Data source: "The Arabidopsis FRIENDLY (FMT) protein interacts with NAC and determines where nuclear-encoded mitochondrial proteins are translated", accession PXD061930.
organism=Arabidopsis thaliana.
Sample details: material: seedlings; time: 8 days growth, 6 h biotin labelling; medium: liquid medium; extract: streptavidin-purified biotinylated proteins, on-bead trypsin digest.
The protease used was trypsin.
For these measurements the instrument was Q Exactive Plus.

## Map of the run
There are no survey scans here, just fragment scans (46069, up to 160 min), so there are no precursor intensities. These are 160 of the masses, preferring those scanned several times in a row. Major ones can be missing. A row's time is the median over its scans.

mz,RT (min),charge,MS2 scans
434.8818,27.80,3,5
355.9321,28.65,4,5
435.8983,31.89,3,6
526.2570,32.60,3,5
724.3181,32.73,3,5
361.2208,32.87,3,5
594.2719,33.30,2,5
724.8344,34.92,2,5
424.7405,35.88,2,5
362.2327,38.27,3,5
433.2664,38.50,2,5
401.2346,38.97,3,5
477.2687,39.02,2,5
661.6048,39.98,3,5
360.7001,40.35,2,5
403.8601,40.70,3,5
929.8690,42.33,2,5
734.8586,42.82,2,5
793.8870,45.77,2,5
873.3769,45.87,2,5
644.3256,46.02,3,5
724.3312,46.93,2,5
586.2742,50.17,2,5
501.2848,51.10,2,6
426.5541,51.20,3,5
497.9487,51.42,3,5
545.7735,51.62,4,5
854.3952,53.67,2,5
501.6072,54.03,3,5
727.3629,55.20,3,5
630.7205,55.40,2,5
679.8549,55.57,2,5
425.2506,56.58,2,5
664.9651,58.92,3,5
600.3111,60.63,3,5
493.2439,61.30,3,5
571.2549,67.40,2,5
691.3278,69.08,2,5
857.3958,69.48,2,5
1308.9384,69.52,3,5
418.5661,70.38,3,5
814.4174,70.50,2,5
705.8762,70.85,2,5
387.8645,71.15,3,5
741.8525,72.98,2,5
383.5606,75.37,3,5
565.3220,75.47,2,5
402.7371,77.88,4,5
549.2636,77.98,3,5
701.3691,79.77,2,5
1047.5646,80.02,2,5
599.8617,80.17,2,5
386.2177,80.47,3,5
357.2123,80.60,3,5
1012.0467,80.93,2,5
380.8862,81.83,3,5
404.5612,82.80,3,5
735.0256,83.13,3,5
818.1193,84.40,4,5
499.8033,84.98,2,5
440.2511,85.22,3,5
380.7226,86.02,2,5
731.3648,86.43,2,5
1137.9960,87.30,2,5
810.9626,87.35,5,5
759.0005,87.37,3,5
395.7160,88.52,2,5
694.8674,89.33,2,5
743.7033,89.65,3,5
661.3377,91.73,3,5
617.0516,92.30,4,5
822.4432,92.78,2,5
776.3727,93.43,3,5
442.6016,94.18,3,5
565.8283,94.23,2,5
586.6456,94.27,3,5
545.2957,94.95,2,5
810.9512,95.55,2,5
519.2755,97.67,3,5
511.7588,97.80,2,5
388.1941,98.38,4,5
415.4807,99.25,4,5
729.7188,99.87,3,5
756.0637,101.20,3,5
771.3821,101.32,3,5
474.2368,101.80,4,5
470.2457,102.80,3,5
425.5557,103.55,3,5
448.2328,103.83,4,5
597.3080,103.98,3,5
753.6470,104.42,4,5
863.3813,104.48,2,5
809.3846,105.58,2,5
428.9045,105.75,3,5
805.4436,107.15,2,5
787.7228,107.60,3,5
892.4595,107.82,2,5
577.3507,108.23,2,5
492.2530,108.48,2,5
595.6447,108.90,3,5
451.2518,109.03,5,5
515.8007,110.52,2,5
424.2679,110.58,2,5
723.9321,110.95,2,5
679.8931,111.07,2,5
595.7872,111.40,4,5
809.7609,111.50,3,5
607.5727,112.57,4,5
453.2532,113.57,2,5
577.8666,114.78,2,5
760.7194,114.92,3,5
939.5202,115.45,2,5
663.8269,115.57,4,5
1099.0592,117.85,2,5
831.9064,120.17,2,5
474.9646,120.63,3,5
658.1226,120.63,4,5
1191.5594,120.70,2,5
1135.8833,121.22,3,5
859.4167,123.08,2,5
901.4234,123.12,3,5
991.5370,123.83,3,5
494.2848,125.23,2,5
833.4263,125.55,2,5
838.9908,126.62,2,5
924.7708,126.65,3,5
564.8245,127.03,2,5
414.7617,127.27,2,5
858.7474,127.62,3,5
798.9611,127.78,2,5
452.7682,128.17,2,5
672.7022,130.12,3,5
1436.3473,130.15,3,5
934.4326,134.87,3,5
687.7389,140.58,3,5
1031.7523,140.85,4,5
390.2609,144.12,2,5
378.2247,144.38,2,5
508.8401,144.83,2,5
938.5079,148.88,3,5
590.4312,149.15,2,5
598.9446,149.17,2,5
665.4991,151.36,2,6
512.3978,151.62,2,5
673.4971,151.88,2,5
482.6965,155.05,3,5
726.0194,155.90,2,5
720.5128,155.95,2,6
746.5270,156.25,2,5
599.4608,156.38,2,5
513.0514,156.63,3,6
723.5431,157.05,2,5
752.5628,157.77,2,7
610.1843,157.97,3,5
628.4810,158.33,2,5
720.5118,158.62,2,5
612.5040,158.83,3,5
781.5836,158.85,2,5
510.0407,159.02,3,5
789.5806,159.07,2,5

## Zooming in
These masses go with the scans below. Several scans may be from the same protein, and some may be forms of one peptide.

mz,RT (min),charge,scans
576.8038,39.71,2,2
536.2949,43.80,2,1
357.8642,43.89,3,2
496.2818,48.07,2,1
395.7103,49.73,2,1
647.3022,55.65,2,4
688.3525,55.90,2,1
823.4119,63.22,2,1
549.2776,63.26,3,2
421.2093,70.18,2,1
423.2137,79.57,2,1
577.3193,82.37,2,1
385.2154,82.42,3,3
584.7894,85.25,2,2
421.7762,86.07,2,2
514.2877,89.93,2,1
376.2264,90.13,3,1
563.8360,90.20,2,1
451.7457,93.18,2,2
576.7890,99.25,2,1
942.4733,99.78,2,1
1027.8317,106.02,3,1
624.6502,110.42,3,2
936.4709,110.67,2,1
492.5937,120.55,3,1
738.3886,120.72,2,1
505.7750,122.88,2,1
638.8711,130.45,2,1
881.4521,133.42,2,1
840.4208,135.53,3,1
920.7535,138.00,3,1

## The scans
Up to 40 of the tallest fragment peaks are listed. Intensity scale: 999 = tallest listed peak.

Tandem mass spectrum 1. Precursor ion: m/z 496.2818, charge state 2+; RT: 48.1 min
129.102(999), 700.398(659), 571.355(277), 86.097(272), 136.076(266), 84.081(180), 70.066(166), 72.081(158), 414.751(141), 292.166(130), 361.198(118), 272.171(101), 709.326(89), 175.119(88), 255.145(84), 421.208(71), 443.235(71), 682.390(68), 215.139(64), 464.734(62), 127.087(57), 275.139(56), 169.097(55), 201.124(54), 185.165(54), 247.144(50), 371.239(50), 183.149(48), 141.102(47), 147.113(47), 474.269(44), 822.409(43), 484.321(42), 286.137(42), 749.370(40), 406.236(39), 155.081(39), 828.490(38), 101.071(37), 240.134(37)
Best hit: YKESLVPR (very strong)
Fragment annotation:
| m/z | ion |
|---|---|
| 70.066 | imm P |
| 72.081 | imm V |
| 84.081 | imm K-NH3 |
| 86.097 | imm L/I |
| 136.076 | imm Y |
| 175.119 | y1+ |
| 201.124 | int(SL) |
| 255.145 | y2-NH3+ |
| 272.171 | y2+ |
| 275.139 | b2-NH3+ |
| 292.166 | b2+ |
| 371.239 | y3+ |
| 406.236 | y7-NH3++ |
| 414.751 | y7++ |
| 421.208 | b3+ |
| 484.321 | y4+ |
| 571.355 | y5+ |
| 682.390 | y6-H2O+ |
| 700.398 | y6+ |
| 828.490 | y7+ |

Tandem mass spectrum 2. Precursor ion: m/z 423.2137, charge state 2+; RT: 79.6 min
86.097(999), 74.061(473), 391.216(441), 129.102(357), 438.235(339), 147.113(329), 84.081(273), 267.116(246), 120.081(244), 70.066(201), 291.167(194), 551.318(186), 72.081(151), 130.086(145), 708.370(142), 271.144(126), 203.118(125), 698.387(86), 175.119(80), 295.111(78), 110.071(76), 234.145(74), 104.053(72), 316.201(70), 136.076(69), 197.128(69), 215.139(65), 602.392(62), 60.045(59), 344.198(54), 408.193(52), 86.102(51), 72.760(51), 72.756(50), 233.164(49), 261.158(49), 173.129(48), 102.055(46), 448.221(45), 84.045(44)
Best hit: M[Oxidation]FLFGSK (very strong)
Fragment annotation:
| m/z | ion |
|---|---|
| 60.045 | imm S |
| 84.081 | imm K-NH3 |
| 86.097 | imm L/I |
| 104.053 | imm M |
| 120.081 | imm F |
| 129.102 | y1-H2O+ |
| 130.086 | y1-NH3+ |
| 147.113 | y1+ |
| 233.164 | int(FL-CO) |
| 234.145 | y2+ |
| 261.158 | int(FL) |
| 267.116 | a2+ |
| 291.167 | y3+ |
| 295.111 | b2+ |
| 344.198 | b3-CH4SO+ |
| 391.216 | p-CH4SO++ |
| 408.193 | b3+ |
| 438.235 | y4+ |
| 551.318 | y5+ |
| 698.387 | y6+ |

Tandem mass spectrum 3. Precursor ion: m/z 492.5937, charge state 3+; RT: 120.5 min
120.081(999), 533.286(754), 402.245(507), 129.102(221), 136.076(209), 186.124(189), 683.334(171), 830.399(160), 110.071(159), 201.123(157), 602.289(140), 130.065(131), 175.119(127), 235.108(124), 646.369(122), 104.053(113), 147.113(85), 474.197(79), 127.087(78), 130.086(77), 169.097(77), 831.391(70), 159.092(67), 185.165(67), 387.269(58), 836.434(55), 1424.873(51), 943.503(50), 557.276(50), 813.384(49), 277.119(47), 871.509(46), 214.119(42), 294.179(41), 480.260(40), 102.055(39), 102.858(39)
Best hit: DIKPDNFLMGLGR (moderate); alternatively DLKPDNFLMGLGR (very weak)
Fragment annotation (first sequence):
| m/z | ion |
|---|---|
| 104.053 | imm M |
| 120.081 | imm F |
| 175.119 | y1+ |
| 201.123 | a2+ |
| 402.245 | y4+ |
| 474.197 | int(PDNF) |
| 533.286 | y5+ |
| 557.276 | b10-H2O++ |
| 646.369 | y6+ |
| 683.334 | b6+ |
| 830.399 | b7+ |

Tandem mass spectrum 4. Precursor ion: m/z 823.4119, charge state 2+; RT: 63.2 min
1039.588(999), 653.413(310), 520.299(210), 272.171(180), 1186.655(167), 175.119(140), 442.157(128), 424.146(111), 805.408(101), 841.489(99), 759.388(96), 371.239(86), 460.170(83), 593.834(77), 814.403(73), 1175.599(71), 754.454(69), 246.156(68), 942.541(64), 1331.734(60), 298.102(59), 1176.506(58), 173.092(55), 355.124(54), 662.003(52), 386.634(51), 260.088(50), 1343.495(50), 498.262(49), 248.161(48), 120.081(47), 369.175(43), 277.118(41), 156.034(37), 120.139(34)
Best hit: EADGSFPTSTPGKVPR (very strong)
Fragment annotation:
| m/z | ion |
|---|---|
| 120.081 | imm F |
| 173.092 | a2+ |
| 175.119 | y1+ |
| 260.088 | int(DGS) |
| 272.171 | y2+ |
| 298.102 | b3-H2O+ |
| 355.124 | b4-H2O+ |
| 371.239 | y3+ |
| 442.157 | b5-H2O+ |
| 460.170 | b5+ |
| 520.299 | y10++ |
| 593.834 | y11++ |
| 653.413 | y6+ |
| 754.454 | y7+ |
| 814.403 | p-H2O++ |
| 841.489 | y8+ |
| 942.541 | y9+ |
| 1039.588 | y10+ |
| 1186.655 | y11+ |

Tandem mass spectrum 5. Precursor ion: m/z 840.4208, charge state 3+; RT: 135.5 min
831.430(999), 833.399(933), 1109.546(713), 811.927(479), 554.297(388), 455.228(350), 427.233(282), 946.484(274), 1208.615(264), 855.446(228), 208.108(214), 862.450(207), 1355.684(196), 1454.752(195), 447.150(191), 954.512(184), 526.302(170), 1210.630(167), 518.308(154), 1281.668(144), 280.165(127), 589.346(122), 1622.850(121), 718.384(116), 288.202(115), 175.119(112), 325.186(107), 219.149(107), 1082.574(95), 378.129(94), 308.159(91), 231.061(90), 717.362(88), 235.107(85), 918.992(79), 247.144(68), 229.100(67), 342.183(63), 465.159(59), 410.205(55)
Best hit: DDFSFALTPMLAQQVHEAPVFR (very strong)
Fragment annotation:
| m/z | ion |
|---|---|
| 175.119 | y1+ |
| 231.061 | b2+ |
| 342.183 | int(PML) |
| 378.129 | b3+ |
| 447.150 | b4-H2O+ |
| 465.159 | b4+ |
| 518.308 | y4+ |
| 589.346 | y5+ |
| 718.384 | y6+ |
| 811.927 | y14++ |
| 855.446 | y7+ |
| 862.450 | y15++ |
| 918.992 | y16++ |
| 954.512 | y8+ |
| 1082.574 | y9+ |
| 1210.630 | y10+ |
| 1281.668 | y11+ |
| 1622.850 | y14+ |
Another precursor seems to contribute: QPVFVYIPMMGELR (2+, m/z 840.44): y2+ 288.202, b3+ 325.186, y7+ 833.399, y8+ 946.484, y9+ 1109.546, y10+ 1208.615, y11+ 1355.684, y12+ 1454.752

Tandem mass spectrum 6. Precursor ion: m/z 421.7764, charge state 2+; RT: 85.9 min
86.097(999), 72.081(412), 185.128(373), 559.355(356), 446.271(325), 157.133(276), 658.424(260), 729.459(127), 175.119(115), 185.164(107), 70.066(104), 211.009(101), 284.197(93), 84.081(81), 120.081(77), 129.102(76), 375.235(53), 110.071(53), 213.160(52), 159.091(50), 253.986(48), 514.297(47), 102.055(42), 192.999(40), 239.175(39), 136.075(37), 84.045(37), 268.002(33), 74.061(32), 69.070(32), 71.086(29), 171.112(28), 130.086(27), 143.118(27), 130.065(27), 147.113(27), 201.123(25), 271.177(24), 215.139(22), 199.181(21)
Best hit: LAVLASLR (very strong)
Fragment annotation:
| m/z | ion |
|---|---|
| 72.081 | imm V |
| 86.097 | imm L/I |
| 143.118 | int(AV-CO) |
| 157.133 | a2+ |
| 171.112 | int(AV) |
| 175.119 | y1+ |
| 185.128 | b2+ |
| 185.164 | int(VL-CO) |
| 201.123 | int(SL) |
| 213.160 | int(VL) |
| 271.177 | y2-NH3+ |
| 284.197 | b3+ |
| 375.235 | y3+ |
| 446.271 | y4+ |
| 559.355 | y5+ |
| 658.424 | y6+ |
| 729.459 | y7+ |

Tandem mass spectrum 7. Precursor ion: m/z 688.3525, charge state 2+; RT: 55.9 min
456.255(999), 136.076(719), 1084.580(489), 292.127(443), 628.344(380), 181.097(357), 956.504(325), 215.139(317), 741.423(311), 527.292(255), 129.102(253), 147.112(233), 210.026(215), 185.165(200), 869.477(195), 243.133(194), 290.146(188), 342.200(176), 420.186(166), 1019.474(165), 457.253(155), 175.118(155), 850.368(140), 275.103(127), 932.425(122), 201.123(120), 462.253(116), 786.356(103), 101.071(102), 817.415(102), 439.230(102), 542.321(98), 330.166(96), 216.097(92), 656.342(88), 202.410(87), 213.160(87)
Best hit: YQQSQLTAPPSR (very strong)
Fragment annotation:
| m/z | ion |
|---|---|
| 101.071 | imm Q |
| 136.076 | imm Y |
| 175.118 | y1+ |
| 215.139 | int(LT) |
| 216.097 | int(QS) |
| 275.103 | b2-NH3+ |
| 292.127 | b2+ |
| 420.186 | b3+ |
| 439.230 | y4-NH3+ |
| 456.255 | y4+ |
| 527.292 | y5+ |
| 628.344 | y6+ |
| 741.423 | y7+ |
| 869.477 | y8+ |
| 956.504 | y9+ |
| 1084.580 | y10+ |

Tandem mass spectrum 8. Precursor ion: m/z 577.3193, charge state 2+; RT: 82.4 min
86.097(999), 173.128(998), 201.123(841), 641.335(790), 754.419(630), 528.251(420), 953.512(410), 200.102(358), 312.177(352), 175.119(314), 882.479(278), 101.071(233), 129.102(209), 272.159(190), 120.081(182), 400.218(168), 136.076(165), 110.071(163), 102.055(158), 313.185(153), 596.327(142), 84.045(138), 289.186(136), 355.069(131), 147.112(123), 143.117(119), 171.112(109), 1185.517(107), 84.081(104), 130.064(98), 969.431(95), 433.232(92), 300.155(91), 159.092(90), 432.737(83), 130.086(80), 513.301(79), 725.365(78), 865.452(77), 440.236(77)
Best hit: SLAQILSEHR (very strong)
Fragment annotation:
| m/z | ion |
|---|---|
| 84.045 | imm E-H2O |
| 86.097 | imm L/I |
| 101.071 | imm Q |
| 102.055 | imm E |
| 110.071 | imm H |
| 173.128 | a2+ |
| 175.119 | y1+ |
| 200.102 | int(AQ) |
| 201.123 | b2+ |
| 272.159 | b3+ |
| 312.177 | y2+ |
| 313.185 | int(LAQ) |
| 400.218 | b4+ |
| 432.737 | y7-H2O++ |
| 433.232 | y7-NH3++ |
| 513.301 | b5+ |
| 528.251 | y4+ |
| 641.335 | y5+ |
| 754.419 | y6+ |
| 865.452 | y7-NH3+ |
| 882.479 | y7+ |
| 953.512 | y8+ |

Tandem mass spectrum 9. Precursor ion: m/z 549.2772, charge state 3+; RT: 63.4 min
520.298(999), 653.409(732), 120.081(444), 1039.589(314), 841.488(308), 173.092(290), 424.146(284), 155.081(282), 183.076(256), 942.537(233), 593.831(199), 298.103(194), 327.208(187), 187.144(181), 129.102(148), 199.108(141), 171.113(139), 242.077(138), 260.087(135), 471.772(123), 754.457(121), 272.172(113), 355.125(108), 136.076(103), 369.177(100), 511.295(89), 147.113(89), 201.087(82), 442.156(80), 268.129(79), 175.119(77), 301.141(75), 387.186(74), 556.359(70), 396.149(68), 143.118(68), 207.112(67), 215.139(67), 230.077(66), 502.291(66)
Same neutral mass as scan 4, in a different charge state and at about the same time. Recurring here: scan 4's y2+, y6+, y7+, y8+, y9+, y10+, y10++ and y11++.
Best hit: EADGSFPTSTPGKVPR (very strong)
Fragment annotation:
| m/z | ion |
|---|---|
| 120.081 | imm F |
| 155.081 | int(PG) |
| 171.113 | int(PT-CO) |
| 173.092 | a2+ |
| 175.119 | y1+ |
| 183.076 | b2-H2O+ |
| 199.108 | int(PT) |
| 201.087 | b2+ |
| 242.077 | int(DGS-H2O) |
| 260.087 | int(DGS) |
| 272.172 | y2+ |
| 298.103 | b3-H2O+ |
| 327.208 | y6++ |
| 355.125 | b4-H2O+ |
| 387.186 | int(PTST) |
| 442.156 | b5-H2O+ |
| 471.772 | y9++ |
| 511.295 | y10-H2O++ |
| 520.298 | y10++ |
| 556.359 | y5+ |
| 593.831 | y11++ |
| 653.409 | y6+ |
| 754.457 | y7+ |
| 841.488 | y8+ |
| 942.537 | y9+ |
| 1039.589 | y10+ |

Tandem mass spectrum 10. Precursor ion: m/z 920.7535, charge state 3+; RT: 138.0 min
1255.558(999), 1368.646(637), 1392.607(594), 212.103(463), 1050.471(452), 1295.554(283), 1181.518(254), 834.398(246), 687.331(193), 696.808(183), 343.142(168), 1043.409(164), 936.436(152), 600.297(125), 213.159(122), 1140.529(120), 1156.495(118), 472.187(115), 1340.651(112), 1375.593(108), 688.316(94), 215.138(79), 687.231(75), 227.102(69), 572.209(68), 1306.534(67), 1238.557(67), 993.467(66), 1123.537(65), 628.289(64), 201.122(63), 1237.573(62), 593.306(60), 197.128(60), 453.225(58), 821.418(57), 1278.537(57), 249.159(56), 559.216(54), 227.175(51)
Best hit: VIENLDHDGFDIPNMESFSFFMR (very strong)
Fragment annotation:
| m/z | ion |
|---|---|
| 212.103 | int(PN) |
| 213.159 | b2+ |
| 343.142 | int(PNM) |
| 453.225 | y3+ |
| 472.187 | int(PNME) |
| 559.216 | int(PNMES) |
| 600.297 | y4+ |
| 628.289 | b11++ |
| 687.331 | y5+ |
| 696.808 | y11++ |
| 821.418 | b7+ |
| 834.398 | y6+ |
| 936.436 | b8+ |
| 993.467 | b9+ |
| 1050.471 | y8+ |
| 1140.529 | b10+ |
| 1181.518 | y9+ |
| 1255.558 | b11+ |
| 1278.537 | y10-NH3+ |
| 1295.554 | y10+ |
| 1340.651 | a12+ |
| 1368.646 | b12+ |
| 1375.593 | y11-NH3+ |
| 1392.607 | y11+ |

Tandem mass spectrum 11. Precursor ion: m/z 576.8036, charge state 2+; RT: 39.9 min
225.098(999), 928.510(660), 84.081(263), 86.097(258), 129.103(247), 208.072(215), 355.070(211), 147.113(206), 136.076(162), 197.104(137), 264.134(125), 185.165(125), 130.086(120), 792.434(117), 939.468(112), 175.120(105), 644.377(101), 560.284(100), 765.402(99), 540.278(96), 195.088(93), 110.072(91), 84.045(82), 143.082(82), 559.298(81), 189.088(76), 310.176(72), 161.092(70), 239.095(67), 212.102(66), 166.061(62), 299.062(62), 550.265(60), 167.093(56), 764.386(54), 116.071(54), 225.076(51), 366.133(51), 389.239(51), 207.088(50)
Best hit: SHPNSLQLEK (strong)
Fragment annotation:
| m/z | ion |
|---|---|
| 84.045 | imm E-H2O |
| 84.081 | imm K-NH3 |
| 86.097 | imm L/I |
| 110.072 | imm H |
| 129.103 | y1-H2O+ |
| 130.086 | y1-NH3+ |
| 147.113 | y1+ |
| 197.104 | a2+ |
| 207.088 | b2-H2O+ |
| 212.102 | int(PN) |
| 225.098 | b2+ |
| 389.239 | y3+ |
| 540.278 | int(PNSLQ) |
| 928.510 | y8+ |

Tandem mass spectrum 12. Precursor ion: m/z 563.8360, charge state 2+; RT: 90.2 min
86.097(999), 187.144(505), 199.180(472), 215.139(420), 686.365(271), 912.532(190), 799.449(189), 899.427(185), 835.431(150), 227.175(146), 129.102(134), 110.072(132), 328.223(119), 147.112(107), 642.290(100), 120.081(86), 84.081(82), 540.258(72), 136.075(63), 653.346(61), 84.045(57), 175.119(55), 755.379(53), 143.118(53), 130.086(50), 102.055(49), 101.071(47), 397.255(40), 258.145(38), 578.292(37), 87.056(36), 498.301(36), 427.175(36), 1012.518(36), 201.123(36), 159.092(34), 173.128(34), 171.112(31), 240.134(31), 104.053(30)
Best hit: TLLLGMTHIK (very strong)
Fragment annotation:
| m/z | ion |
|---|---|
| 84.081 | imm K-NH3 |
| 86.097 | imm L/I |
| 104.053 | imm M |
| 110.072 | imm H |
| 129.102 | y1-H2O+ |
| 130.086 | y1-NH3+ |
| 143.118 | int(LG-CO) |
| 147.112 | y1+ |
| 171.112 | int(LG) |
| 187.144 | a2+ |
| 215.139 | b2+ |
| 328.223 | b3+ |
| 397.255 | y3+ |
| 427.175 | int(GMTH) |
| 498.301 | y4+ |
| 686.365 | y6+ |
| 799.449 | y7+ |
| 912.532 | y8+ |
Another precursor seems to contribute: LLGSLGGM[Oxidation]FSK (2+, m/z 563.30): b2+ 227.175, y6+ 642.290, y7+ 755.379, y9+ 899.427, y10+ 1012.518

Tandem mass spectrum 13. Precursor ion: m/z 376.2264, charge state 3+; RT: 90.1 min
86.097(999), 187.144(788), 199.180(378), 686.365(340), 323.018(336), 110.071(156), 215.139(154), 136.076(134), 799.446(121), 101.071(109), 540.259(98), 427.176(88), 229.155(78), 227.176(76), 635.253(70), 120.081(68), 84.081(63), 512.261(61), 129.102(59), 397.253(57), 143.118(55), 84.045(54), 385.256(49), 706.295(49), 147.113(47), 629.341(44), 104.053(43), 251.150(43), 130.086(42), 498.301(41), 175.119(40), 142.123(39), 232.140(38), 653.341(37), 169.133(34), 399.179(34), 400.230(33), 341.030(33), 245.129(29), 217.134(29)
Same neutral mass as scan 12, at another charge and at about the same time. Recurring here: scan 12's b2+, y1+, y3+, y4+, y6+ and y7+.
Best hit: TLLLGMTHIK (very strong)
Fragment annotation:
| m/z | ion |
|---|---|
| 84.081 | imm K-NH3 |
| 86.097 | imm L/I |
| 104.053 | imm M |
| 110.071 | imm H |
| 129.102 | y1-H2O+ |
| 130.086 | y1-NH3+ |
| 147.113 | y1+ |
| 187.144 | a2+ |
| 199.180 | int(LL-CO) |
| 215.139 | b2+ |
| 227.176 | int(LL) |
| 251.150 | int(HI) |
| 397.253 | y3+ |
| 400.230 | y7++ |
| 427.176 | int(GMTH) |
| 498.301 | y4+ |
| 629.341 | y5+ |
| 686.365 | y6+ |
| 799.446 | y7+ |

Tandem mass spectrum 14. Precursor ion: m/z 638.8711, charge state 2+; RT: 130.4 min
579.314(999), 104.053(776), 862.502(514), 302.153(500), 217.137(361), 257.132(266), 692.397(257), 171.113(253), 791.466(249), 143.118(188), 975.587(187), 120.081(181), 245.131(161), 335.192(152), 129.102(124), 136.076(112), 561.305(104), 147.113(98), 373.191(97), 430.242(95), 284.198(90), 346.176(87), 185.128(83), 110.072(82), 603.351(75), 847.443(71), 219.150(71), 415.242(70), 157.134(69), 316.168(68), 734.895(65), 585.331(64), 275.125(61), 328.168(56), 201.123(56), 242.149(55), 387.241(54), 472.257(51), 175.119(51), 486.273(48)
Best hit: GLMIAVIPFTSK (very strong)
Fragment annotation:
| m/z | ion |
|---|---|
| 104.053 | imm M |
| 120.081 | imm F |
| 129.102 | y1-H2O+ |
| 143.118 | a2+ |
| 147.113 | y1+ |
| 157.134 | int(IA-CO) |
| 171.113 | b2+ |
| 185.128 | int(IA) |
| 217.137 | int(LM-CO) |
| 245.131 | int(LM) |
| 284.198 | int(IAV) |
| 302.153 | b3+ |
| 316.168 | int(MIA) |
| 328.168 | int(PFT-H2O) |
| 335.192 | y3+ |
| 346.176 | int(PFT) |
| 387.241 | a4+ |
| 415.242 | b4+ |
| 486.273 | b5+ |
| 561.305 | y5-H2O+ |
| 579.314 | y5+ |
| 692.397 | y6+ |
| 791.466 | y7+ |
| 862.502 | y8+ |
| 975.587 | y9+ |

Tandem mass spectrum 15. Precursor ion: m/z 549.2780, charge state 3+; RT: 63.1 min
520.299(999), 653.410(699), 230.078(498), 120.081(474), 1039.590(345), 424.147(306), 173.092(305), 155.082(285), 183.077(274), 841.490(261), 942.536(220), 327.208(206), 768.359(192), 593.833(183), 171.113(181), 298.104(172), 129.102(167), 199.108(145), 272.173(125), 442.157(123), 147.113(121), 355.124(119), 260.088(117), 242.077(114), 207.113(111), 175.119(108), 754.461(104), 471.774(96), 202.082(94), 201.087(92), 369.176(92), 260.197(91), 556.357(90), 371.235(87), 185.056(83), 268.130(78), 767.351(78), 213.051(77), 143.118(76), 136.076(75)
Same precursor as scan 9 and at about the same time. Recurring here: scan 9's y6++, y7+, y8+, y9+, y9++, y10+, y10++ and y11++.
Best hit: EADGSFPTSTPGKVPR (very strong)
Fragment annotation:
| m/z | ion |
|---|---|
| 120.081 | imm F |
| 155.082 | int(PG) |
| 171.113 | int(PT-CO) |
| 173.092 | a2+ |
| 175.119 | y1+ |
| 183.077 | b2-H2O+ |
| 199.108 | int(PT) |
| 201.087 | b2+ |
| 242.077 | int(DGS-H2O) |
| 260.088 | int(DGS) |
| 272.173 | y2+ |
| 298.104 | b3-H2O+ |
| 327.208 | y6++ |
| 355.124 | b4-H2O+ |
| 442.157 | b5-H2O+ |
| 471.774 | y9++ |
| 520.299 | y10++ |
| 556.357 | y5+ |
| 593.833 | y11++ |
| 653.410 | y6+ |
| 754.461 | y7+ |
| 841.490 | y8+ |
| 942.536 | y9+ |
| 1039.590 | y10+ |

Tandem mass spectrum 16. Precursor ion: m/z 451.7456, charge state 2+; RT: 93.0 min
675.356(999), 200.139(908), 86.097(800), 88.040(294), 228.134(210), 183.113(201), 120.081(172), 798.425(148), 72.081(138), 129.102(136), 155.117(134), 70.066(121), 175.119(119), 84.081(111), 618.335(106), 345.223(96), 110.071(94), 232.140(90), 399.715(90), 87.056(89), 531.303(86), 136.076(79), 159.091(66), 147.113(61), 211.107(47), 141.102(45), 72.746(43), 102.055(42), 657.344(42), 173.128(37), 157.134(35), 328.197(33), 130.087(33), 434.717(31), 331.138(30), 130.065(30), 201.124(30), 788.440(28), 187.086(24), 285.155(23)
Best hit: NLGSWLGR (very strong)
Fragment annotation:
| m/z | ion |
|---|---|
| 86.097 | imm L/I |
| 87.056 | a1+ |
| 159.091 | imm W |
| 175.119 | y1+ |
| 200.139 | a2+ |
| 211.107 | b2-NH3+ |
| 228.134 | b2+ |
| 232.140 | y2+ |
| 285.155 | b3+ |
| 328.197 | y3-NH3+ |
| 331.138 | int(GSW) |
| 345.223 | y3+ |
| 531.303 | y4+ |
| 618.335 | y5+ |
| 657.344 | y6-H2O+ |
| 675.356 | y6+ |
| 788.440 | y7+ |

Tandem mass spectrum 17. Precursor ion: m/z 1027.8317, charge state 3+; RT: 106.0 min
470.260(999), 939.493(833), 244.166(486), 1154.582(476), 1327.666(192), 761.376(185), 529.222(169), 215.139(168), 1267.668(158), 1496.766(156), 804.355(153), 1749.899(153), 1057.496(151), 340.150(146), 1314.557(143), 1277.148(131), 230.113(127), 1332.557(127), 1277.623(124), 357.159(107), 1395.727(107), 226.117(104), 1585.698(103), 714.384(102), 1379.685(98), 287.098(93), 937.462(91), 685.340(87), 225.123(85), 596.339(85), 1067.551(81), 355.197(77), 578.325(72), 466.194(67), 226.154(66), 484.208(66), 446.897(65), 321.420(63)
Best hit: EIDGNPDFSNKDPGVTQISQPQMIPEPK (strong)
Fragment annotation:
| m/z | ion |
|---|---|
| 215.139 | a2+ |
| 225.123 | b2-H2O+ |
| 226.117 | int(QP) |
| 226.154 | y2-H2O+ |
| 230.113 | int(TQ) |
| 244.166 | y2+ |
| 287.098 | int(DGN) |
| 340.150 | b3-H2O+ |
| 355.197 | y3-H2O+ |
| 357.159 | int(PQM) |
| 470.260 | y4+ |
| 529.222 | b5+ |
| 596.339 | int(PGVTQI) |
| 714.384 | y6+ |
| 939.493 | y8+ |
| 1067.551 | y9+ |
| 1154.582 | y10+ |
| 1267.668 | y11+ |
| 1277.148 | y23++ |
| 1314.557 | b12-H2O+ |
| 1332.557 | b12+ |
| 1395.727 | y12+ |
| 1496.766 | y13+ |
| 1585.698 | b15+ |
| 1749.899 | y16+ |

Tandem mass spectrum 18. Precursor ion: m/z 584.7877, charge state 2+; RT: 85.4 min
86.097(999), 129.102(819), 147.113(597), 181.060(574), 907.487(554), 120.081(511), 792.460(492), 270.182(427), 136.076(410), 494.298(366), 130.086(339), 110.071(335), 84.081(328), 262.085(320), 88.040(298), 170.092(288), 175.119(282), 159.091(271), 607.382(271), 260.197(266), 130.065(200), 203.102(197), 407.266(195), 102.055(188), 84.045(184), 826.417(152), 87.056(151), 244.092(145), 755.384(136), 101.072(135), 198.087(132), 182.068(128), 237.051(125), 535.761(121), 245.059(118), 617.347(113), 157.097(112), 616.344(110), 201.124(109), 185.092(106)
Best hit: NM[Oxidation]DGQLSFLK (very strong)
Fragment annotation:
| m/z | ion |
|---|---|
| 84.045 | imm Q-NH3 |
| 84.081 | imm K-NH3 |
| 86.097 | imm L/I |
| 87.056 | a1+ |
| 88.040 | imm D |
| 101.072 | imm Q |
| 120.081 | imm F |
| 129.102 | y1-H2O+ |
| 130.086 | y1-NH3+ |
| 147.113 | y1+ |
| 198.087 | b2-CH4SO+ |
| 201.124 | int(LS) |
| 245.059 | b2-NH3+ |
| 260.197 | y2+ |
| 262.085 | b2+ |
| 407.266 | y3+ |
| 494.298 | y4+ |
| 607.382 | y5+ |
| 792.460 | y7+ |
| 907.487 | y8+ |

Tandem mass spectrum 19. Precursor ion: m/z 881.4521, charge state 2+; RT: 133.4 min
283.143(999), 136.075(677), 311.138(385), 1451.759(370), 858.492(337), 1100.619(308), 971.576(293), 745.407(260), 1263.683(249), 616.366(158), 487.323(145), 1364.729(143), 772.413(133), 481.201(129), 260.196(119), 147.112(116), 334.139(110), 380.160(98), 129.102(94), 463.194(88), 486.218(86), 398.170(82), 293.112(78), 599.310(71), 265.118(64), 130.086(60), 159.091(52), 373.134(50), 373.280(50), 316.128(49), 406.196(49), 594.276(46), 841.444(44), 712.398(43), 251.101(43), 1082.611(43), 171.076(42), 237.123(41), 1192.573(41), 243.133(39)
Best hit: FYSTYELLEENIIK (very strong)
Fragment annotation:
| m/z | ion |
|---|---|
| 129.102 | y1-H2O+ |
| 130.086 | y1-NH3+ |
| 136.075 | imm Y |
| 147.112 | y1+ |
| 237.123 | int(TY-CO) |
| 243.133 | int(EL) |
| 251.101 | int(YS) |
| 260.196 | y2+ |
| 265.118 | int(TY) |
| 283.143 | a2+ |
| 293.112 | int(YE) |
| 311.138 | b2+ |
| 373.134 | int(EEN) |
| 373.280 | y3+ |
| 380.160 | b3-H2O+ |
| 398.170 | b3+ |
| 406.196 | int(YEL) |
| 486.218 | int(LEEN) |
| 487.323 | y4+ |
| 616.366 | y5+ |
| 745.407 | y6+ |
| 858.492 | y7+ |
| 971.576 | y8+ |
| 1082.611 | y9-H2O+ |
| 1100.619 | y9+ |
| 1263.683 | y10+ |
| 1364.729 | y11+ |
| 1451.759 | y12+ |

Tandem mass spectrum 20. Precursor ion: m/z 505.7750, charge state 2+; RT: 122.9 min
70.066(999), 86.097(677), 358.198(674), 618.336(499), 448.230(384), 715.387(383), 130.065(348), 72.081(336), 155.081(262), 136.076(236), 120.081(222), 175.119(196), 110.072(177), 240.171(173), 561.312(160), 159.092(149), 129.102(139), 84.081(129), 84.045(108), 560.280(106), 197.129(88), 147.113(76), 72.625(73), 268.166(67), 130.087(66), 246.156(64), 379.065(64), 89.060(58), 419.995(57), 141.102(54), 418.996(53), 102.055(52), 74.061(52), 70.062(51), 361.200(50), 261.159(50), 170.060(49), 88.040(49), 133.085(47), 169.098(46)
Best hit: [Gln->pyro-Glu]-QLAPGISWR (very strong)
Fragment annotation:
| m/z | ion |
|---|---|
| 70.066 | imm P |
| 84.045 | a1+ |
| 86.097 | imm L/I |
| 141.102 | int(AP-CO) |
| 155.081 | int(PG) |
| 159.092 | imm W |
| 169.098 | int(AP) |
| 175.119 | y1+ |
| 197.129 | a2+ |
| 268.166 | a3+ |
| 358.198 | y6++ |
| 361.200 | y2+ |
| 448.230 | y3+ |
| 561.312 | y4+ |
| 618.336 | y5+ |
| 715.387 | y6+ |

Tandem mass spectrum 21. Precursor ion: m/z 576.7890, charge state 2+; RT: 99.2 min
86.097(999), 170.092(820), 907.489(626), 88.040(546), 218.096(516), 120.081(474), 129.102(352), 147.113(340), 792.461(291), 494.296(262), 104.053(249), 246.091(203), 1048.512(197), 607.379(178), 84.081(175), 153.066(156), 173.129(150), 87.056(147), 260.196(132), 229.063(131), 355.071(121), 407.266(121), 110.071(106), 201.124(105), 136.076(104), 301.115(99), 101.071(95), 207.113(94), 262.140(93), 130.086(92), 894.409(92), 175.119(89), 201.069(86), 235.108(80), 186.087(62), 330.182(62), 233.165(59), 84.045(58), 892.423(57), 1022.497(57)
Against scan 18, the neutral mass is about 16.00 Da lighter. Recurring here: that scan's y1+, y2+, y3+, y4+, y5+, y7+ and y8+. Shifted by that mass: scan 18's b2+ to 246.091.
Best hit: NMDGQLSFLK (very strong)
Fragment annotation:
| m/z | ion |
|---|---|
| 84.045 | imm Q-NH3 |
| 84.081 | imm K-NH3 |
| 86.097 | imm L/I |
| 87.056 | a1+ |
| 88.040 | imm D |
| 101.071 | imm Q |
| 104.053 | imm M |
| 120.081 | imm F |
| 129.102 | y1-H2O+ |
| 130.086 | y1-NH3+ |
| 147.113 | y1+ |
| 173.129 | int(LS-CO) |
| 186.087 | int(GQ) |
| 201.124 | int(LS) |
| 207.113 | int(SF-CO) |
| 218.096 | a2+ |
| 229.063 | b2-NH3+ |
| 235.108 | int(SF) |
| 246.091 | b2+ |
| 260.196 | y2+ |
| 301.115 | int(DGQ) |
| 407.266 | y3+ |
| 494.296 | y4+ |
| 607.379 | y5+ |
| 792.461 | y7+ |
| 907.489 | y8+ |

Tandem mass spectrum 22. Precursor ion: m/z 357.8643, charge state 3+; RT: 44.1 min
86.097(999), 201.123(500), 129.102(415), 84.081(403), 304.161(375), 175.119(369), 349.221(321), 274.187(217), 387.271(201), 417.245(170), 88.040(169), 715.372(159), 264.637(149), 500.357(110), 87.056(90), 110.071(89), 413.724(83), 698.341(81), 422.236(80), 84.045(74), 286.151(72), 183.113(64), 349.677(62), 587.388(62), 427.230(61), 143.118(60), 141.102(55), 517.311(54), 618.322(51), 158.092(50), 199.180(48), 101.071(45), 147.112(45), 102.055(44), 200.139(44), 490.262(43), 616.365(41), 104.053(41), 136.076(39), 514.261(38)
Best hit: DLKPSNIER (very strong)
Fragment annotation:
| m/z | ion |
|---|---|
| 84.045 | imm E-H2O |
| 84.081 | imm K-NH3 |
| 86.097 | imm L/I |
| 87.056 | imm N |
| 88.040 | a1+ |
| 102.055 | imm E |
| 158.092 | y1-NH3+ |
| 175.119 | y1+ |
| 201.123 | a2+ |
| 286.151 | y2-H2O+ |
| 304.161 | y2+ |
| 349.677 | y6-NH3++ |
| 413.724 | y7-NH3++ |
| 417.245 | y3+ |
| 422.236 | y7++ |
| 427.230 | int(KPSN) |
| 514.261 | y4-NH3+ |
| 618.322 | y5+ |
| 698.341 | y6-NH3+ |
| 715.372 | y6+ |

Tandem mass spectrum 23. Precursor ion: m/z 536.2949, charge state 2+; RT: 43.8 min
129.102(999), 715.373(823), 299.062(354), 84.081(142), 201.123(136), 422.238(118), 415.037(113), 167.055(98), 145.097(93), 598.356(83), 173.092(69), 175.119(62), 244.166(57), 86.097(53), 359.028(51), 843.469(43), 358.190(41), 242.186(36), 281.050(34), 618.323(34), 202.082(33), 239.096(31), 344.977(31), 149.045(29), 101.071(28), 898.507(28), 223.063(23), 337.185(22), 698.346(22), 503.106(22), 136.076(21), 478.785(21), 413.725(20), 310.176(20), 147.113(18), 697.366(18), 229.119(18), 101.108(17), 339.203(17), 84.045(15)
The same neutral mass as scan 22, at another charge and at about the same time. Recurring here: that scan's y1+, y5+, y6+ and y7++.
Best hit: DLKPSNIER (very strong)
Fragment annotation:
| m/z | ion |
|---|---|
| 84.045 | imm E-H2O |
| 84.081 | imm K-NH3 |
| 86.097 | imm L/I |
| 101.108 | imm K |
| 175.119 | y1+ |
| 201.123 | a2+ |
| 229.119 | b2+ |
| 339.203 | b3-H2O+ |
| 358.190 | y6++ |
| 413.725 | y7-NH3++ |
| 422.238 | y7++ |
| 478.785 | y8++ |
| 618.323 | y5+ |
| 697.366 | y6-H2O+ |
| 698.346 | y6-NH3+ |
| 715.373 | y6+ |
| 843.469 | y7+ |

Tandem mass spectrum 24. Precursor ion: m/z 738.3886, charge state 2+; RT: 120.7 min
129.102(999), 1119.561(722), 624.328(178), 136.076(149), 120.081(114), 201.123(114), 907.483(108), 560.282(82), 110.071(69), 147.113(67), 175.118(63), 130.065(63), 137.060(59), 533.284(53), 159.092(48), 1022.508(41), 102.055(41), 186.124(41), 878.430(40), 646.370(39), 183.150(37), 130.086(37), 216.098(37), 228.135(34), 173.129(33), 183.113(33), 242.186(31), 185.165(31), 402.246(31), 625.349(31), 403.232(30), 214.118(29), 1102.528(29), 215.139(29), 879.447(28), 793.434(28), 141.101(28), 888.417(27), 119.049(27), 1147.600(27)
Best hit: DIKPDNFLMGLGR (moderate); alternatively DLKPDNFLMGLGR (very weak)
Fragment annotation (first sequence):
| m/z | ion |
|---|---|
| 120.081 | imm F |
| 175.118 | y1+ |
| 201.123 | a2+ |
| 228.135 | int(GLG) |
| 242.186 | int(IK) |
| 402.246 | y4+ |
| 533.284 | y5+ |
| 560.282 | y10++ |
| 624.328 | y11++ |
| 646.370 | y6+ |
| 793.434 | y7+ |
| 907.483 | y8+ |
| 1022.508 | y9+ |
| 1102.528 | y10-NH3+ |
| 1119.561 | y10+ |

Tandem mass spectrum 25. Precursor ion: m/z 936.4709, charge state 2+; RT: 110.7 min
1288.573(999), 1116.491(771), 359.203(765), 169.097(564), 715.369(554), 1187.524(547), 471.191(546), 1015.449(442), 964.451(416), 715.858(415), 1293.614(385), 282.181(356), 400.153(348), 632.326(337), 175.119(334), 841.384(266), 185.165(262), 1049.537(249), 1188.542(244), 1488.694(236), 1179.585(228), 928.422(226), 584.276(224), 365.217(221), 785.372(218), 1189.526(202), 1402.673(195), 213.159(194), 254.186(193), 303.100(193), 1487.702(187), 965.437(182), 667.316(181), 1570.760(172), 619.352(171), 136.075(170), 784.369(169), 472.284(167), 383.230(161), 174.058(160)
Best hit: VLATGHDEGMLEFIPSR (very strong)
Fragment annotation:
| m/z | ion |
|---|---|
| 175.119 | y1+ |
| 185.165 | a2+ |
| 213.159 | b2+ |
| 359.203 | y3+ |
| 472.284 | y4+ |
| 619.352 | y5+ |
| 1049.537 | y9+ |
| 1293.614 | y11+ |
| 1487.702 | y13+ |
| 1488.694 | y13+ isotope |

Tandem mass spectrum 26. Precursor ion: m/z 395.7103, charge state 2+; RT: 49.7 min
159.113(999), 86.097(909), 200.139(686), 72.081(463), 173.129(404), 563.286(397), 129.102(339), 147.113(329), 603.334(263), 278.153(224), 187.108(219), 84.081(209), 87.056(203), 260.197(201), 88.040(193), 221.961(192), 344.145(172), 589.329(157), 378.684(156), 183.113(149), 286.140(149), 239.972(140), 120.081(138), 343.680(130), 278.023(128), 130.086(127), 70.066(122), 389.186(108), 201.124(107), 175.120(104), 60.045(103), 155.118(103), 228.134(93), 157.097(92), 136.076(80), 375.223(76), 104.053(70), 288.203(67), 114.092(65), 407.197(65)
Best hit: NLGVEMK (very strong)
Fragment annotation:
| m/z | ion |
|---|---|
| 72.081 | imm V |
| 84.081 | imm K-NH3 |
| 86.097 | imm L/I |
| 87.056 | a1+ |
| 104.053 | imm M |
| 129.102 | y1-H2O+ |
| 130.086 | y1-NH3+ |
| 147.113 | y1+ |
| 157.097 | int(GV) |
| 200.139 | a2+ |
| 228.134 | b2+ |
| 278.153 | y2+ |
| 286.140 | int(GVE) |
| 389.186 | y3-H2O+ |
| 407.197 | y3+ |
| 563.286 | y5+ |

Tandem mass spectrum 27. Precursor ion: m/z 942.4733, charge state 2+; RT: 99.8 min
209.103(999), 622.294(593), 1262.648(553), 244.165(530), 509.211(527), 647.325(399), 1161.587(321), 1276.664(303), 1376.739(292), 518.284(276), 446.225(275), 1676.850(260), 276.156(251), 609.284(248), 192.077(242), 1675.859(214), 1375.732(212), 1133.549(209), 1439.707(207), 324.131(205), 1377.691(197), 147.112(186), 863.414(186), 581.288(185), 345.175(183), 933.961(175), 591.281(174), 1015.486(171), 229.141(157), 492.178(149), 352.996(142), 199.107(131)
Best hit: AHDNAITSSQLVEEIEK (very strong)
Fragment annotation:
| m/z | ion |
|---|---|
| 147.112 | y1+ |
| 209.103 | b2+ |
| 276.156 | y2+ |
| 324.131 | b3+ |
| 509.211 | b5+ |
| 518.284 | y4+ |
| 622.294 | b6+ |
| 647.325 | y5+ |
| 933.961 | p-NH3++ |
| 1262.648 | y11+ |
| 1375.732 | y12+ |
| 1376.739 | y12+ isotope |

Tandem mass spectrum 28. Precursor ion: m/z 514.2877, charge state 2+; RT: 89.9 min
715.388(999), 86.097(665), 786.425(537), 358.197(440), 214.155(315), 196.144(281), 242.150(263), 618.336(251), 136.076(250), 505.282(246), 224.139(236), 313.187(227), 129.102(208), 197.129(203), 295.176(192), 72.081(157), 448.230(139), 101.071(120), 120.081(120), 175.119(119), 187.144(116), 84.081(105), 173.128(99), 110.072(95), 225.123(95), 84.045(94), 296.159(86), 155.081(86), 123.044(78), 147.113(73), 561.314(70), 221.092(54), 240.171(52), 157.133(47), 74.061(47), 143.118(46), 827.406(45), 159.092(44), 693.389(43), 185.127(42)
Relative to scan 20, the neutral mass is about 17.03 Da heavier. The peaks in common include scan 20's y1+, y3+, y4+, y5+, y6+ and y6++.
Best hit: QLAPGISWR (very strong)
Fragment annotation:
| m/z | ion |
|---|---|
| 84.045 | imm Q-NH3 |
| 86.097 | imm L/I |
| 101.071 | a1+ |
| 155.081 | int(PG) |
| 157.133 | int(LA-CO) |
| 159.092 | imm W |
| 175.119 | y1+ |
| 185.127 | int(LA) |
| 214.155 | a2+ |
| 224.139 | b2-H2O+ |
| 225.123 | b2-NH3+ |
| 242.150 | b2+ |
| 295.176 | b3-H2O+ |
| 296.159 | b3-NH3+ |
| 313.187 | b3+ |
| 358.197 | y6++ |
| 448.230 | y3+ |
| 505.282 | p-H2O++ |
| 561.314 | y4+ |
| 618.336 | y5+ |
| 715.388 | y6+ |
| 786.425 | y7+ |

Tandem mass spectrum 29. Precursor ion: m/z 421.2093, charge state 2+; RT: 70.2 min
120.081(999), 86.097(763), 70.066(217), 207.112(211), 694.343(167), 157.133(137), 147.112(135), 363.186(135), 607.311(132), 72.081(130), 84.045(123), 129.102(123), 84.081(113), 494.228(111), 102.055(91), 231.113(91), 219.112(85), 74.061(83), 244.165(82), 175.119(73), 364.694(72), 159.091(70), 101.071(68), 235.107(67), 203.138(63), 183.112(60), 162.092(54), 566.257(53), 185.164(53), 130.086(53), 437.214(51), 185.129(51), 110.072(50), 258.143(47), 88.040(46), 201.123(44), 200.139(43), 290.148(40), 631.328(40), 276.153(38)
Best hit: FSLMSEK (very strong)
Fragment annotation:
| m/z | ion |
|---|---|
| 84.045 | imm E-H2O |
| 84.081 | imm K-NH3 |
| 86.097 | imm L/I |
| 102.055 | imm E |
| 120.081 | imm F |
| 129.102 | y1-H2O+ |
| 130.086 | y1-NH3+ |
| 147.112 | y1+ |
| 183.112 | int(SL-H2O) |
| 201.123 | int(SL) |
| 207.112 | a2+ |
| 235.107 | b2+ |
| 258.143 | y2-H2O+ |
| 276.153 | y2+ |
| 363.186 | y3+ |
| 494.228 | y4+ |
| 607.311 | y5+ |
| 694.343 | y6+ |

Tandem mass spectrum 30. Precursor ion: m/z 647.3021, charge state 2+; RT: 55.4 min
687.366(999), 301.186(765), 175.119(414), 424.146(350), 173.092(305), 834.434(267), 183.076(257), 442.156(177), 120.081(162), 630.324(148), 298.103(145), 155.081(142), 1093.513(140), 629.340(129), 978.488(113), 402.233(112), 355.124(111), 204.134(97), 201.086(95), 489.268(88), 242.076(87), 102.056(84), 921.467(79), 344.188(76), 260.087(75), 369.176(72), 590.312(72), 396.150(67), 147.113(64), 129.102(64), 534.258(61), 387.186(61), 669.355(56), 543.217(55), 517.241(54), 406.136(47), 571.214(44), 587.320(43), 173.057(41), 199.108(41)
Against scan 4, the neutral mass is about 352.22 Da lighter. Moved by the same mass: scan 4's y6+ to 301.186 (y3+ here), y7+ to 402.233 (y4+ here), y8+ to 489.268 (y5+ here), y9+ to 590.312 (y6+ here), y10+ to 687.366 (y7+ here).
Best hit: EADGSFPTSTPGK (very strong)
Fragment annotation:
| m/z | ion |
|---|---|
| 102.056 | a1+ |
| 120.081 | imm F |
| 129.102 | y1-H2O+ |
| 147.113 | y1+ |
| 155.081 | int(PG) |
| 173.057 | int(DG) |
| 173.092 | a2+ |
| 183.076 | b2-H2O+ |
| 199.108 | int(PT) |
| 201.086 | b2+ |
| 204.134 | y2+ |
| 242.076 | int(DGS-H2O) |
| 260.087 | int(DGS) |
| 298.103 | b3-H2O+ |
| 301.186 | y3+ |
| 344.188 | y7++ |
| 355.124 | b4-H2O+ |
| 387.186 | int(PTST) |
| 402.233 | y4+ |
| 442.156 | b5-H2O+ |
| 489.268 | y5+ |
| 590.312 | y6+ |
| 669.355 | y7-H2O+ |
| 687.366 | y7+ |
| 834.434 | y8+ |
| 921.467 | y9+ |
| 978.488 | y10+ |
| 1093.513 | y11+ |

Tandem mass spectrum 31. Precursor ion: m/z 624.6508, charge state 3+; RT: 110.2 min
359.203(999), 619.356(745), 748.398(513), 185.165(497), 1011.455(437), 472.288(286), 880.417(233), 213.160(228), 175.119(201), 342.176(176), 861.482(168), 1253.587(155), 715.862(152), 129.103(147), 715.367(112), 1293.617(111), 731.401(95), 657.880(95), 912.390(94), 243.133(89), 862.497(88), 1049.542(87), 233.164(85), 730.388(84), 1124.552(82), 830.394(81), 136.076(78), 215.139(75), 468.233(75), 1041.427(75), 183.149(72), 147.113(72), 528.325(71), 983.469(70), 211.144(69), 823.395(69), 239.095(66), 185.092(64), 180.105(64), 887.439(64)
The same neutral mass as scan 25, in a different charge state and at about the same time. Recurring here: that scan's b2+, y1+, y3+, y4+, y5+, y9+ and y11+.
Best hit: VLATGHDEGMLEFIPSR (very strong)
Fragment annotation:
| m/z | ion |
|---|---|
| 175.119 | y1+ |
| 180.105 | y3++ |
| 183.149 | int(IP-CO) |
| 185.092 | int(PS) |
| 185.165 | a2+ |
| 211.144 | int(IP) |
| 213.160 | b2+ |
| 215.139 | int(LE-CO) |
| 243.133 | int(LE) |
| 342.176 | y3-NH3+ |
| 359.203 | y3+ |
| 472.288 | y4+ |
| 619.356 | y5+ |
| 730.388 | y6-H2O+ |
| 748.398 | y6+ |
| 823.395 | b8+ |
| 830.394 | y15++ |
| 861.482 | y7+ |
| 880.417 | b9+ |
| 1011.455 | b10+ |
| 1049.542 | y9+ |
| 1253.587 | b12+ |
| 1293.617 | y11+ |

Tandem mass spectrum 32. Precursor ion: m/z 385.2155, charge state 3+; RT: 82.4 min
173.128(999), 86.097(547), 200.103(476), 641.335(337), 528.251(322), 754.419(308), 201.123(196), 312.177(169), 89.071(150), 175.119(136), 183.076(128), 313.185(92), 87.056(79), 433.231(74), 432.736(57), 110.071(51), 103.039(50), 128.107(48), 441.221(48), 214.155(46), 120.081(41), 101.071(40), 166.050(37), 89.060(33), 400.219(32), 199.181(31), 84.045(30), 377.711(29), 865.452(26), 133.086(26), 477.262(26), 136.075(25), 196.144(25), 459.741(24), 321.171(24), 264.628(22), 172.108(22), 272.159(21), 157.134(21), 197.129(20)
Same neutral mass as scan 8, in a different charge state and at about the same time. The peaks in common include scan 8's b2+, b3+, b4+, y1+, y2+, y4+, y5+ and y6+.
Best hit: SLAQILSEHR (very strong)
Fragment annotation:
| m/z | ion |
|---|---|
| 84.045 | imm E-H2O |
| 86.097 | imm L/I |
| 101.071 | imm Q |
| 110.071 | imm H |
| 172.108 | int(AQ-CO) |
| 173.128 | a2+ |
| 175.119 | y1+ |
| 200.103 | int(AQ) |
| 201.123 | b2+ |
| 264.628 | y4++ |
| 272.159 | b3+ |
| 312.177 | y2+ |
| 313.185 | int(LAQ) |
| 321.171 | y5++ |
| 377.711 | y6++ |
| 400.219 | b4+ |
| 432.736 | y7-H2O++ |
| 433.231 | y7-NH3++ |
| 441.221 | y3+ |
| 477.262 | y8++ |
| 528.251 | y4+ |
| 641.335 | y5+ |
| 754.419 | y6+ |
| 865.452 | y7-NH3+ |

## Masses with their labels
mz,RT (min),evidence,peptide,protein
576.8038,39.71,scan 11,SHPNSLQLEK,NOT1
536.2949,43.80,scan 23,DLKPSNIER,phosphatidylinositol 3-kinase (A0A7G2E222)
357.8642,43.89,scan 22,DLKPSNIER,phosphatidylinositol 3-kinase (A0A7G2E222)
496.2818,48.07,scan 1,YKESLVPR,NOT1
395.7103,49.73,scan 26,NLGVEMK,NOT1
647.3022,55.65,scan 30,EADGSFPTSTPGK,phosphatidylinositol 3-kinase (A0A7G2E222)
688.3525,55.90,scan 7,YQQSQLTAPPSR,CKL1 (or a close relative)
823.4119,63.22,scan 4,EADGSFPTSTPGKVPR,phosphatidylinositol 3-kinase (A0A7G2E222)
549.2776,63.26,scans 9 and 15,EADGSFPTSTPGKVPR,phosphatidylinositol 3-kinase (A0A7G2E222)
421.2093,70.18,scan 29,FSLMSEK,phosphatidylinositol 3-kinase (A0A7G2E222)
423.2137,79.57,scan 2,M[Oxidation]FLFGSK,NOT1
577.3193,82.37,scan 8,SLAQILSEHR,phosphatidylinositol 3-kinase (A0A7G2E222)
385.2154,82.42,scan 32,SLAQILSEHR,phosphatidylinositol 3-kinase (A0A7G2E222)
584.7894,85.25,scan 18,NM[Oxidation]DGQLSFLK,NOT1
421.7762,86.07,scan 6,LAVLASLR,NOT1
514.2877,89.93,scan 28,QLAPGISWR,a variant or close relative of NOT1
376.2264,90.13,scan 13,TLLLGMTHIK,NOT1
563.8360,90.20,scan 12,TLLLGMTHIK,NOT1
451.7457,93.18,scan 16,NLGSWLGR,NOT1
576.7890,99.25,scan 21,NMDGQLSFLK,NOT1
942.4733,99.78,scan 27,AHDNAITSSQLVEEIEK,NOT1
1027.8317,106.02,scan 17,EIDGNPDFSNKDPGVTQISQPQMIPEPK,NOT1
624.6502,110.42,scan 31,VLATGHDEGMLEFIPSR,phosphatidylinositol 3-kinase (A0A7G2E222)
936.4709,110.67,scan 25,VLATGHDEGMLEFIPSR,phosphatidylinositol 3-kinase (A0A7G2E222)
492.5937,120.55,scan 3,DIKPDNFLMGLGR (I or L uncertain),CKL1 (or a close relative)
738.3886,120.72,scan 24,DIKPDNFLMGLGR (I or L uncertain),CKL1 (or a close relative)
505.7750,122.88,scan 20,[Gln->pyro-Glu]-QLAPGISWR,a variant or close relative of NOT1
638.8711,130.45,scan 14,GLMIAVIPFTSK,NOT1
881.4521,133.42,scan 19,FYSTYELLEENIIK,phosphatidylinositol 3-kinase (A0A7G2E222)
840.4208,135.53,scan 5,DDFSFALTPMLAQQVHEAPVFR,NOT1
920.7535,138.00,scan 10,VIENLDHDGFDIPNMESFSFFMR,NOT1

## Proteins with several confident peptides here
- Scans 1, 2, 5, 6, 10, 11, 12, 13, 14, 16, 17, 18, 20, 21, 26, 27 and 28: 14 peptides of Transcription regulator (NOT1, F4HVV6) or of its close relatives.
- Scans 3, 7 and 24: 2 peptides of Casein kinase 1-like protein 1 (CKL1, P42158). These scans cover residues 128-140 and 295-306 of its 450 residues. Each could also come from a close relative.
- Scans 4, 8, 9, 15, 19, 22, 23, 25, 29, 30, 31 and 32: 7 peptides of phosphatidylinositol 3-kinase (AT9943_LOCUS4256, A0A7G2E222). These scans cover residues 153-168, 286-294, 322-328, 449-462 and 610-636 of its 908 residues.